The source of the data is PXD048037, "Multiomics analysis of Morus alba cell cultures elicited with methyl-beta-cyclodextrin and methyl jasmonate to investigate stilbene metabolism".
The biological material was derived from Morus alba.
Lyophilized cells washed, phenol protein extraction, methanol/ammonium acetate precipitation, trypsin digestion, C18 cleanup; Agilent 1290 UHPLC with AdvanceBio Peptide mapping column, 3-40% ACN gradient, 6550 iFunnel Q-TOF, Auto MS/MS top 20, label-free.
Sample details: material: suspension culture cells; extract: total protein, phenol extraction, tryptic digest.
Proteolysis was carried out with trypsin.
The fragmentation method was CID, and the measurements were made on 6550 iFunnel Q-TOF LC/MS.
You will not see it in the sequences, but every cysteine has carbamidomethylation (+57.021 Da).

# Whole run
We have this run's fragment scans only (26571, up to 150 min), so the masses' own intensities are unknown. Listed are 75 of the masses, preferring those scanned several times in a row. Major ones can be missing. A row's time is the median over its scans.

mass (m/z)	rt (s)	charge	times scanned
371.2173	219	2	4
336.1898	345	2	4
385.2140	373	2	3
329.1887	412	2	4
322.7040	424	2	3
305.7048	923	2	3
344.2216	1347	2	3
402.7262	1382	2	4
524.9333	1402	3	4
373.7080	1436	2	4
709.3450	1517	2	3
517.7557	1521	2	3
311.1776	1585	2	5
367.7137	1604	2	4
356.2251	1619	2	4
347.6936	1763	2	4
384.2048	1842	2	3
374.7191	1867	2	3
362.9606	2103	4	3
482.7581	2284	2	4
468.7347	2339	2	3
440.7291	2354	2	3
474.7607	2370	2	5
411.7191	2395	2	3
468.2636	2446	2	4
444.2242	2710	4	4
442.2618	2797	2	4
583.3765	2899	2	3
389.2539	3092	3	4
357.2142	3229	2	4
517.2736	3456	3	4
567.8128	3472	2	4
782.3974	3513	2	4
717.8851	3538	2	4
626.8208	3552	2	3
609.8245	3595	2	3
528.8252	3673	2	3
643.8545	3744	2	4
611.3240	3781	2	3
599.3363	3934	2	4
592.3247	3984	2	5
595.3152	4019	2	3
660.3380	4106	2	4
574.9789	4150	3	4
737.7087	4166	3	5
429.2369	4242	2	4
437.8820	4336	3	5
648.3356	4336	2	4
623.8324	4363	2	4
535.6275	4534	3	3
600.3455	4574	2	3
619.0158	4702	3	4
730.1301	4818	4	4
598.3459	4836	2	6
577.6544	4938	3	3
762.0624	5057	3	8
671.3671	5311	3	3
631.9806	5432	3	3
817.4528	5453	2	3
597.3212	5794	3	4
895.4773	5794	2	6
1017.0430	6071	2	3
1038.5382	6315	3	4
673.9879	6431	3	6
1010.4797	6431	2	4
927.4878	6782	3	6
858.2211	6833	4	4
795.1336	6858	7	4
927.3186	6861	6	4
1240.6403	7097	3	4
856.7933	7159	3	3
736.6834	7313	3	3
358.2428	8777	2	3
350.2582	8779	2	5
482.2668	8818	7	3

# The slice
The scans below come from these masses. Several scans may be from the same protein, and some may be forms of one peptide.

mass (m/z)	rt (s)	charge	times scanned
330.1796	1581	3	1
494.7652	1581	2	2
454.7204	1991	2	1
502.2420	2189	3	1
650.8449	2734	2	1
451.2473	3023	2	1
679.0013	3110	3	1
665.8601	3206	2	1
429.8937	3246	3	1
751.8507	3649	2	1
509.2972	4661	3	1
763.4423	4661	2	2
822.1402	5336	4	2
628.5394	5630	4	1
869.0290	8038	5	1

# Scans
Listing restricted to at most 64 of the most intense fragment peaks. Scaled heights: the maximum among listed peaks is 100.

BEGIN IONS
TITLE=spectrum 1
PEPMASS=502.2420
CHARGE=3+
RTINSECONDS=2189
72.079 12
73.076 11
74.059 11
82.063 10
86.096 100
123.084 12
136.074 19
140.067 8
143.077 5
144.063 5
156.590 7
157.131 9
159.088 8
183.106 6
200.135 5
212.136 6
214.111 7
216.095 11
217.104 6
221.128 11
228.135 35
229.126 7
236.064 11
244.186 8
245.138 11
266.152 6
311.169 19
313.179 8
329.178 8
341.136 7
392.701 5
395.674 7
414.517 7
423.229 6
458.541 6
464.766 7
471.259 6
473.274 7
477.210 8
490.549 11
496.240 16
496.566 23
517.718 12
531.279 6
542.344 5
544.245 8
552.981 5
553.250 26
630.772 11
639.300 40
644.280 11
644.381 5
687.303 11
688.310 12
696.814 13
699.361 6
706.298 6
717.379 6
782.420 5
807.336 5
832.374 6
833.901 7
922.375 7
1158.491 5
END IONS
Possible identities: {"LNTAAIDTYDDHR": "95%"}
Source protein: 3-phosphoshikimate 1-carboxyvinyltransferase (L484_025581, W9RXC5, Morus notabilis)
Ion assignments: 86.096 = immonium L/I | 639.300 = y11^2+ | 228.135 = b2 | 553.250 = y9^2+ | 496.566 = precursor-NH3^3+ | 311.169 = b3-H2O | 136.074 = immonium Y | 496.240 = precursor-H2O^3+ | 687.303 = y12-H2O^2+ | 74.059 = immonium T | 630.772 = y11-NH3^2+ | 329.178 = b3 | 544.245 = y9-H2O^2+ | 156.590 = y2^2+ | 699.361 = b7 | 471.259 = b5 | 782.420 = b8-H2O

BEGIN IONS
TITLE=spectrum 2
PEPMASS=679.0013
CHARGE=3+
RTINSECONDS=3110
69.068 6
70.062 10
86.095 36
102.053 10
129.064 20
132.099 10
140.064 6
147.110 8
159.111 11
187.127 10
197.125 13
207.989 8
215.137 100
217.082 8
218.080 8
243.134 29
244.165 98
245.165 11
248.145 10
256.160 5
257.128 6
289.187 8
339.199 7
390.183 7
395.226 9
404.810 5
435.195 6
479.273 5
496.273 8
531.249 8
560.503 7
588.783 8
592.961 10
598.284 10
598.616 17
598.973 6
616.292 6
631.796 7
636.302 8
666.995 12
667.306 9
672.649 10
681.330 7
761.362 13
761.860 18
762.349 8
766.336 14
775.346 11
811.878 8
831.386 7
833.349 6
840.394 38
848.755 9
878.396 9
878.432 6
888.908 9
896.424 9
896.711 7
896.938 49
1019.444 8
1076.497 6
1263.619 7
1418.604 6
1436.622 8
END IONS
Possible identities: {"EILGTCVSVGCTVDGKDPK": "90%"}
Source protein: 60S ribosomal protein L12 (L484_007651, W9R6G5, Morus notabilis)
Ion assignments: 215.137 = a2 | 244.165 = y2 | 896.938 = y17^2+ | 840.394 = y16^2+ | 86.095 = immonium L/I | 243.134 = b2 | 761.860 = y14^2+ 13C | 761.362 = y14^2+ | 102.053 = a1 | 70.062 = immonium P | 896.424 = b17^2+ | 395.226 = b4-H2O | 811.878 = y15^2+ | 496.273 = b5-H2O | 681.330 = y13^2+ | 831.386 = y16-H2O^2+ | 631.796 = y12^2+ | 1076.497 = y10

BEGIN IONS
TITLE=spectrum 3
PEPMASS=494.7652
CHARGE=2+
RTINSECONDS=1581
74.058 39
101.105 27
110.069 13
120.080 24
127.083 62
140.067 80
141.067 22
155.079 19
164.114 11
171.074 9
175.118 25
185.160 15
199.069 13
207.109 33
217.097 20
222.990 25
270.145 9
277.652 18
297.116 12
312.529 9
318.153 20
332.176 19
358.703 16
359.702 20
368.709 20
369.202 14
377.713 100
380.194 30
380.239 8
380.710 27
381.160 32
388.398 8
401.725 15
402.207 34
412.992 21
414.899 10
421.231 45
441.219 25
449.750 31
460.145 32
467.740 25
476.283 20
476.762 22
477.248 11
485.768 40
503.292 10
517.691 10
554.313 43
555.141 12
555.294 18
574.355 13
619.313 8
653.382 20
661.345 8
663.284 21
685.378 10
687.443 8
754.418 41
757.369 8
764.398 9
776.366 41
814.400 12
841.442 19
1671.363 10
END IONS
Possible identities: {"FSTVIHER": "99%"}
Source protein: Catalase (A0A6G8IRL7, Morus alba)
Ion assignments: 377.713 = y6^2+ | 421.231 = y7^2+ | 554.313 = y4 | 754.418 = y6 | 485.768 = precursor-H2O^2+ | 74.058 = immonium T | 380.194 = int IHE | 175.118 = y1 | 441.219 = y3 | 120.080 = immonium F | 653.382 = y5 | 368.709 = y6-H2O^2+ | 217.097 = b2-H2O | 841.442 = y7 | 277.652 = y4^2+ | 369.202 = y6-NH3^2+ | 110.069 = immonium H | 814.400 = b7 | 685.378 = b6

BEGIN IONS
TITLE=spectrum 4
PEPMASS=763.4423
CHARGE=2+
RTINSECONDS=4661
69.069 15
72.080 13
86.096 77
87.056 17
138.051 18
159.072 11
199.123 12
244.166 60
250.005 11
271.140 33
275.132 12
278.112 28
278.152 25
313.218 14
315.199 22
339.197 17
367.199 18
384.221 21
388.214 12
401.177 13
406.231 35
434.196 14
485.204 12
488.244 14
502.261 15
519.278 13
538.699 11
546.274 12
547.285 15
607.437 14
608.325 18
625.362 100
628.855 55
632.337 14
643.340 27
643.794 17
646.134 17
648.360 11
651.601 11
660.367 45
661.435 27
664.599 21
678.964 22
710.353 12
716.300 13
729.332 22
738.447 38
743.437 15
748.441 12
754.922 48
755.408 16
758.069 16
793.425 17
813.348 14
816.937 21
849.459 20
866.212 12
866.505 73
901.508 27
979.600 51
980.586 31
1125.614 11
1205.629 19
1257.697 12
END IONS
Possible identities: {"IGVNYLQLPVNAPK": "99%"}
Source protein: Catalase (A0A6G8IRL7, Morus alba)
Ion assignments: 625.362 = y6 | 86.096 = immonium L/I | 866.505 = y8 | 244.166 = y2 | 628.855 = y11^2+ | 979.600 = y9 | 754.922 = precursor-NH3^2+ | 660.367 = b6 | 738.447 = y7 | 271.140 = int GVN | 278.112 = int NY | 643.340 = b6-NH3 | 901.508 = b8 | 315.199 = y3 | 384.221 = b4 | 367.199 = b4-NH3 | 87.056 = immonium N | 547.285 = b5 | 72.080 = immonium V | 1125.614 = y10-NH3

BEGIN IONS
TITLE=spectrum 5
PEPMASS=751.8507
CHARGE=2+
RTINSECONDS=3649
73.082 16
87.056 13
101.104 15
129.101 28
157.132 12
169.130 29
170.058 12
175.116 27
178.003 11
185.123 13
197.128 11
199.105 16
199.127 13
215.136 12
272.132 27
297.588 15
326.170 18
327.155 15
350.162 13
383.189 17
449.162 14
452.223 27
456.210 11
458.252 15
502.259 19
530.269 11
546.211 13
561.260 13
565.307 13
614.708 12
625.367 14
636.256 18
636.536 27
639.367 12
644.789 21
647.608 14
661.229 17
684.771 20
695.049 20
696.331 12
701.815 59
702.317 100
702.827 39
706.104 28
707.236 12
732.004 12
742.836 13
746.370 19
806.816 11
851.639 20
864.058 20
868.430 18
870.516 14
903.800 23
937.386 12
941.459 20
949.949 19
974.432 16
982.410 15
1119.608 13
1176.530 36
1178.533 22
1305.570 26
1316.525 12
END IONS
Possible identities: none found
A peptide near this m/z would explain some peaks: VPEGFDYELYNR, 2+, precursor 751.35. Ions: 197.128 = b2 | 326.170 = b3 | 452.223 = y3 | 565.307 = y4 | 1176.530 = y9 | 1305.570 = y10

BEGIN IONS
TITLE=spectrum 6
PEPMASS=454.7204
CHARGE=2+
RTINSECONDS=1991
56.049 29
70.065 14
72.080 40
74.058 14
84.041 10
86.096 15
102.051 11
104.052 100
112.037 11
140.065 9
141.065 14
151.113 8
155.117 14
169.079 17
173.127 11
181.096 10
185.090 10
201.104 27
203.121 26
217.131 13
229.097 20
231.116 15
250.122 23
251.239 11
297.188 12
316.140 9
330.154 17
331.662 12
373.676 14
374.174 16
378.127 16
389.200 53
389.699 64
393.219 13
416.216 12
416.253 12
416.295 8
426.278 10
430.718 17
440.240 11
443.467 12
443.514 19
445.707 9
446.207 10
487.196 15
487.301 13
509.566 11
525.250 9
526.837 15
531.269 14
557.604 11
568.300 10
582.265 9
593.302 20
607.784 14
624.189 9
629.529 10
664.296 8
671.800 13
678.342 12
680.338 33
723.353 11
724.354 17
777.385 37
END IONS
Possible identities: {"MPSAEFAR": "95%"}
Source protein: DNA sliding clamp PCNA (L484_022083, W9RPL7, Morus notabilis)
Ion assignments: 104.052 = immonium M | 389.200 = y7^2+ | 777.385 = y7 | 680.338 = y6 | 201.104 = a2 | 593.302 = y5 | 229.097 = b2 | 70.065 = immonium P | 393.219 = y3 | 331.662 = y6-H2O^2+ | 446.207 = precursor-NH3^2+ | 445.707 = precursor-H2O^2+

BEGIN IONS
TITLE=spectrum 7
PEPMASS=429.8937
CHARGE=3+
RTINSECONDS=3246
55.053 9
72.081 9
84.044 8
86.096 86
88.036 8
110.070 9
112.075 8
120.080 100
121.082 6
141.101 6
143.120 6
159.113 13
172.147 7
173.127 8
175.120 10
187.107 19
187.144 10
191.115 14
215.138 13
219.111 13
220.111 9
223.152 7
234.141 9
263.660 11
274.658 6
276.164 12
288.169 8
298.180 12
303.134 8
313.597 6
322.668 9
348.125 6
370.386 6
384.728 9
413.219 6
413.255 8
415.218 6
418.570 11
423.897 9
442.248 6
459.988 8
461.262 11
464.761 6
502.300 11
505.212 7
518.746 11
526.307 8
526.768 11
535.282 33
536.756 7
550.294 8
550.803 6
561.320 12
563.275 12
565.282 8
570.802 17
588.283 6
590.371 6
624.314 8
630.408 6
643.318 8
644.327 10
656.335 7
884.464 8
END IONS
Possible identities: {"FASVDLELHTR": "99%"}
Source protein: oligopeptidase A (L484_016118, W9RQH4, Morus notabilis)
Ion assignments: 120.080 = immonium F | 86.096 = immonium L/I | 535.282 = y9^2+ | 187.107 = int SV | 570.802 = y10^2+ | 191.115 = a2 | 219.111 = b2 | 159.113 = int SV-CO | 276.164 = y2 | 526.768 = y9-NH3^2+ | 263.660 = y4^2+ | 175.120 = y1 | 110.070 = immonium H | 384.728 = y6^2+ | 423.897 = precursor-H2O^3+ | 72.081 = immonium V | 526.307 = y4 | 84.044 = immonium E-H2O | 415.218 = int SVDL | 413.219 = y3 | 121.082 = immonium F 13C

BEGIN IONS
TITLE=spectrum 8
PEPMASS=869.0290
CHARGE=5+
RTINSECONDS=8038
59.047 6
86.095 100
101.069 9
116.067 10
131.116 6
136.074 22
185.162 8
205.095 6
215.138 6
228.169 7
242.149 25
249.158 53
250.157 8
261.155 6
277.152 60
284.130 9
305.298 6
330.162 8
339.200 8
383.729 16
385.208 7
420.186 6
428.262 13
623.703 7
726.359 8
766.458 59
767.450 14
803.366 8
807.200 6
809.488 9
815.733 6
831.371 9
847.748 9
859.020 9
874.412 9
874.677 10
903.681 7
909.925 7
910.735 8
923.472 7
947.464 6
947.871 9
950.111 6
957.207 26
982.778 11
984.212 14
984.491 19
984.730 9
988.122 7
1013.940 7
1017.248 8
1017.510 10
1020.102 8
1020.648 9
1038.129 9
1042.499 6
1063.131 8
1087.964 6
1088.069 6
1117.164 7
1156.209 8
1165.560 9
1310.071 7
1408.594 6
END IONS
Possible identities: {"LYIQTLDPADEDKFDFDILDTTTIWPEDLIPLQPVGR with a calcium ion in place of two protons (+37.947 Da); the site is not settled": "40%"}
Source protein: Catalase (A0A6G8IRL7, Morus alba), if the peptide is right
Ion assignments: 86.095 = immonium L/I | 277.152 = b2 | 766.458 = y7 | 249.158 = a2 | 242.149 = int IQ | 136.074 = immonium Y | 383.729 = y7^2+ | 428.262 = y4 | 101.069 = immonium Q | 874.412 = b15-NH3^2+ | 1165.560 = y30^3+ | 339.200 = int PLQ | 215.138 = int TL | 947.464 = b16-H2O^2+

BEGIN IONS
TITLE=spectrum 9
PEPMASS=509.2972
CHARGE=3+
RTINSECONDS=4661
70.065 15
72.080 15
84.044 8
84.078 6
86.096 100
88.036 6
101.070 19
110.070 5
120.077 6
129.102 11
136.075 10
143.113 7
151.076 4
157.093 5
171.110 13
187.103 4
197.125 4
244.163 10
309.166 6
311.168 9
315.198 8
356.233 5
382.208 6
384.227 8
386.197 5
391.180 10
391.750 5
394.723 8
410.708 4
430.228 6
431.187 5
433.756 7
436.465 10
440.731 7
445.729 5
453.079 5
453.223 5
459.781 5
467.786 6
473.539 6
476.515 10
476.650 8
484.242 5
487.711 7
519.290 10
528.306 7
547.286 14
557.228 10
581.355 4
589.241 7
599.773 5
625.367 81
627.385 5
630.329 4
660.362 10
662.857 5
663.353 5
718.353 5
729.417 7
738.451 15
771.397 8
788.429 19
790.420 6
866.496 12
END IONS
The same neutral mass as scan 4, at another charge and at about the same time. Recurring here: that scan's b4, b5, b6, y2, y3, y6, y7 and y8.
Possible identities: {"IGVNYLQLPVNAPK": "99%"}
Source protein: Catalase (A0A6G8IRL7, Morus alba)
Ion assignments: 86.096 = immonium L/I | 625.367 = y6 | 101.070 = immonium Q | 788.429 = b7 | 738.451 = y7 | 70.065 = immonium P | 72.080 = immonium V | 547.286 = b5 | 171.110 = b2 | 866.496 = y8 | 129.102 = y1-H2O | 519.290 = a5 | 660.362 = b6 | 244.163 = y2 | 136.075 = immonium Y | 311.168 = int PVN | 384.227 = b4 | 84.044 = immonium Q-NH3 | 315.198 = y3 | 771.397 = b7-NH3 | 433.756 = y8^2+ | 528.306 = y5 | 382.208 = int PVNA | 197.125 = int PV

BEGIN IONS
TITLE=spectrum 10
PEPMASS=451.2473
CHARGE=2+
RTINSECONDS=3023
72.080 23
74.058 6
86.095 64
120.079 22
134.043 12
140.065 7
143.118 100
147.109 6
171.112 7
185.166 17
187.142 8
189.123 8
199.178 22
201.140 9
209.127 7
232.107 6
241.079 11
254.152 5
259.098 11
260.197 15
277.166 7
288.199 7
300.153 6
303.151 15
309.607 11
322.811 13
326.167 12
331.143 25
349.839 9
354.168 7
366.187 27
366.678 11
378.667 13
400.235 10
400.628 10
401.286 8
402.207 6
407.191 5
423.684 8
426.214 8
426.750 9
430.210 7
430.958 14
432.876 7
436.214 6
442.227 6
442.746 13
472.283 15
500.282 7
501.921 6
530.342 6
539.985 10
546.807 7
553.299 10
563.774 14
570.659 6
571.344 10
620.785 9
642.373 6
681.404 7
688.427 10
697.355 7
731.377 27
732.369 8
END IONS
Possible identities: {"IGCVPDLK": "85%"}
Source protein: Pentacotripeptide-repeat region of PRORP domain-containing protein (L484_012982, W9SJT5, Morus notabilis)
Ion assignments: 143.118 = a2 | 86.095 = immonium L/I | 366.187 = y6^2+ | 731.377 = y6 | 331.143 = b3 | 72.080 = immonium V | 472.283 = y4 | 260.197 = y2 | 303.151 = a3 | 571.344 = y5 | 171.112 = b2 | 430.210 = b4 | 277.166 = y5-H2O^2+

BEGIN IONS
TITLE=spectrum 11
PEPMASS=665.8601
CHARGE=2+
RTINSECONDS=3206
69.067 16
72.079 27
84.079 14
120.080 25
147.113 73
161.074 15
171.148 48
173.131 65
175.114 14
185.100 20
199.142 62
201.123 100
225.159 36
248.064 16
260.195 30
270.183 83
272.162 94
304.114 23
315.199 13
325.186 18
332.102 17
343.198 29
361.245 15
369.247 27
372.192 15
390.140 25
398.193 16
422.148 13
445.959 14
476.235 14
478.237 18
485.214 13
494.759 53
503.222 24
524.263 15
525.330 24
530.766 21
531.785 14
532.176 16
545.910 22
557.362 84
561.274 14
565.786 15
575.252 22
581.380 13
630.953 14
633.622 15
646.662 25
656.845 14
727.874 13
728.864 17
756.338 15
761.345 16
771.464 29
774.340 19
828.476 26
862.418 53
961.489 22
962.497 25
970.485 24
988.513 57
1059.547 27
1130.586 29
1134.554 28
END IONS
Possible identities: {"SLAACGDVPVTIK": "99%"}
Source protein: 3-phosphoshikimate 1-carboxyvinyltransferase (L484_025581, W9RXC5, Morus notabilis)
Ion assignments: 201.123 = b2 | 272.162 = b3 | 557.362 = y5 | 147.113 = y1 | 173.131 = a2 | 988.513 = y9 | 494.759 = y9^2+ | 260.195 = y2 | 771.464 = y7 | 343.198 = b4 | 1130.586 = y11 | 72.079 = immonium V | 1059.547 = y10 | 828.476 = y8 | 970.485 = b10 | 503.222 = b5 | 774.340 = b8 | 325.186 = b4-H2O | 361.245 = y3 | 565.786 = y11^2+ | 756.338 = b8-H2O | 656.845 = precursor-H2O^2+ | 84.079 = immonium K-NH3 | 485.214 = b5-H2O

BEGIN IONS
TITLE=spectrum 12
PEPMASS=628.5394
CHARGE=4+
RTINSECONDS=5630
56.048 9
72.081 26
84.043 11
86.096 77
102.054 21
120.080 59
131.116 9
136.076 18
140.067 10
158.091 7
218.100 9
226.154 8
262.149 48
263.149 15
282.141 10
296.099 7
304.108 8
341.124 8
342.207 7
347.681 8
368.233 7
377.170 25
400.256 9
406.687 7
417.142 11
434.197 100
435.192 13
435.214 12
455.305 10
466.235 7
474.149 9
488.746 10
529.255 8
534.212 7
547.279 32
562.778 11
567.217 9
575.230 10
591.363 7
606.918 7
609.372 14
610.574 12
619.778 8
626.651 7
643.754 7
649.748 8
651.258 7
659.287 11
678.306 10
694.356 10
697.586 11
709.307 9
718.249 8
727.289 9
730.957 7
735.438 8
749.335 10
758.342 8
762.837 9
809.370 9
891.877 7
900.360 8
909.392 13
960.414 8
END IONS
Possible identities: no peptide assigned

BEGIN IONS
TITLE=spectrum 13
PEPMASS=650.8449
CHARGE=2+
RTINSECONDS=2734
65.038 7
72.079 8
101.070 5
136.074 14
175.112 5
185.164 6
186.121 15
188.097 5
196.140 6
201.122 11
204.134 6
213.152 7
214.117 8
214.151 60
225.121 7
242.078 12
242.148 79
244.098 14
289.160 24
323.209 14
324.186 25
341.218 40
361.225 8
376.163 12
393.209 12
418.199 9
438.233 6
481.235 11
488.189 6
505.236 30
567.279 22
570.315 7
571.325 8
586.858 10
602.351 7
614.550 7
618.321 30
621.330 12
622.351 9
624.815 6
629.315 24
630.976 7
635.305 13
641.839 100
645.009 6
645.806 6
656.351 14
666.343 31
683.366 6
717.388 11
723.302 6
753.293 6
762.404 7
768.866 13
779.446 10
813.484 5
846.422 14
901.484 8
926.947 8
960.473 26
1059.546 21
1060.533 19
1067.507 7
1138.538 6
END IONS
Possible identities: {"QLVNEVISENR": "99%"}
Source protein: Far upstream element-binding protein 2 (L484_019523, W9R3G4, Morus notabilis)
Ion assignments: 641.839 = precursor-H2O^2+ | 242.148 = b2 | 214.151 = a2 | 341.218 = b3 | 666.343 = b6-NH3 | 505.236 = y4 | 618.321 = y5 | 960.473 = y8 | 324.186 = b3-NH3 | 289.160 = y2 | 567.279 = b5-NH3 | 1059.546 = y9 | 323.209 = b3-H2O | 846.422 = y7 | 201.122 = int IS | 717.388 = y6 | 418.199 = y3 | 72.079 = immonium V | 214.117 = int VN | 225.121 = b2-NH3 | 683.366 = b6 | 438.233 = b4-NH3 | 101.070 = a1

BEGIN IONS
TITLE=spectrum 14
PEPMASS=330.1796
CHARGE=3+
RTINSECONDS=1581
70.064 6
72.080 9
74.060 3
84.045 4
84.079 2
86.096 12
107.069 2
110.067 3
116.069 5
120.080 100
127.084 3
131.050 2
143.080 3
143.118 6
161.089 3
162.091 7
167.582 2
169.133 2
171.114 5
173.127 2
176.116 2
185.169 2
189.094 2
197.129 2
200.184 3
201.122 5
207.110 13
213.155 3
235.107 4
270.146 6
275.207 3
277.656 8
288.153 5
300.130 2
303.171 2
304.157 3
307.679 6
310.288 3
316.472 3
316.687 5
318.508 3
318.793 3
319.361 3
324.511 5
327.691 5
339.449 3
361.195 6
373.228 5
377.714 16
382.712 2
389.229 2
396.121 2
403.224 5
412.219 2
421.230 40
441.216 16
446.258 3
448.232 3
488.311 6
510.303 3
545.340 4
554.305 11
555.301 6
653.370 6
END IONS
Same neutral mass as scan 3, at another charge and at about the same time. Shared peaks include scan 3's y3, y4, y4^2+, y5, y6^2+ and y7^2+.
Possible identities: {"FSTVIHER": "99%"}
Source protein: Catalase (A0A6G8IRL7, Morus alba)
Ion assignments: 120.080 = immonium F | 421.230 = y7^2+ | 377.714 = y6^2+ | 441.216 = y3 | 207.110 = a2 | 86.096 = immonium L/I | 554.305 = y4 | 72.080 = immonium V | 277.656 = y4^2+ | 653.370 = y5 | 270.146 = int STV-H2O | 201.122 = int TV | 288.153 = int STV | 235.107 = b2 | 84.045 = immonium E-H2O | 304.157 = y2 | 74.060 = immonium T | 412.219 = y7-H2O^2+ | 173.127 = int TV-CO

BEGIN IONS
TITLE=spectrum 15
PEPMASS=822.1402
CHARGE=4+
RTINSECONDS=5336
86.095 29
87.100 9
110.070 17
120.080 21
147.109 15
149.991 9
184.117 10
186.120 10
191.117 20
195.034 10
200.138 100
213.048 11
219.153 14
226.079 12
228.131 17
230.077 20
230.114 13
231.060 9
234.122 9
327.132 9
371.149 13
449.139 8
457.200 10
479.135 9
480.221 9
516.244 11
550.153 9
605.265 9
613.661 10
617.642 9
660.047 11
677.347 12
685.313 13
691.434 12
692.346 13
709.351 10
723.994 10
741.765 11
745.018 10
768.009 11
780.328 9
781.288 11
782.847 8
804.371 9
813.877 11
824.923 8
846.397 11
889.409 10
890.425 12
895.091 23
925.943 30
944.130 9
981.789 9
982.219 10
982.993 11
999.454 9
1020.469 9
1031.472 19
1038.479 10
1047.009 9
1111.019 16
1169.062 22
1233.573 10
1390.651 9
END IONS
Possible identities: {"NIDNFFAENEQLAMNPAHVVPGIHYSDDK": "90%"}
Source protein: Catalase (A0A6G8IRL7, Morus alba)
Ion assignments: 200.138 = a2 | 925.943 = y17^2+ | 86.095 = immonium L/I | 120.080 = immonium F | 1031.472 = y9 | 110.070 = immonium H | 228.131 = b2 | 1111.019 = y20^2+ | 147.109 = y1 | 890.425 = y16^2+ | 516.244 = y9^2+ | 457.200 = b4 | 617.642 = y17^3+ | 480.221 = int NFFA | 1020.469 = b18-NH3^2+ | 981.789 = y26^3+ | 804.371 = b7-H2O | 824.923 = y15^2+

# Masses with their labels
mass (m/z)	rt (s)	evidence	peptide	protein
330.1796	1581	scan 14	FSTVIHER	Catalase (A0A6G8IRL7)
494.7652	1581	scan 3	FSTVIHER	Catalase (A0A6G8IRL7)
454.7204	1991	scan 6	MPSAEFAR	DNA sliding clamp PCNA (W9RPL7)
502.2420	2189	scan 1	LNTAAIDTYDDHR	3-phosphoshikimate 1-carboxyvinyltransferase (W9RXC5)
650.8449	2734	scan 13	QLVNEVISENR	Far upstream element-binding protein 2 (W9R3G4)
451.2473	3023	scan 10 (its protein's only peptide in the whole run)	IGCVPDLK	Pentacotripeptide-repeat region of PRORP domain-containing protein (W9SJT5) (rests on one peptide)
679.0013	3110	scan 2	EILGTCVSVGCTVDGKDPK	60S ribosomal protein L12 (W9R6G5)
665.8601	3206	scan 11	SLAACGDVPVTIK	3-phosphoshikimate 1-carboxyvinyltransferase (W9RXC5)
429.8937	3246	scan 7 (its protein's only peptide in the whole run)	FASVDLELHTR	oligopeptidase A (W9RQH4) (rests on one peptide)
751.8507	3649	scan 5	unknown	-
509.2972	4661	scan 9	IGVNYLQLPVNAPK	Catalase (A0A6G8IRL7)
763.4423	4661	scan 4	IGVNYLQLPVNAPK	Catalase (A0A6G8IRL7)
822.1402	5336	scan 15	NIDNFFAENEQLAMNPAHVVPGIHYSDDK	Catalase (A0A6G8IRL7)
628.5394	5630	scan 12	unknown	-
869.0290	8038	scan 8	LYIQTLDPADEDKFDFDILDTTTIWPEDLIPLQPVGR plus a calcium ion in place of two protons (+37.947 Da), site not determined (only a guess)	Catalase (A0A6G8IRL7), if the peptide is right

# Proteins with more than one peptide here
- Scans 1 and 11: 2 peptides of 3-phosphoshikimate 1-carboxyvinyltransferase (L484_025581, W9RXC5, Morus notabilis). These scans cover residues 473-485 and 491-503 of its 525 residues.
- Scans 3, 4, 9, 14 and 15: 3 peptides of Catalase (A0A6G8IRL7, Morus alba). These scans cover residues 103-110, 311-339 and 356-369 of its 492 residues. Scan 8 may belong here too.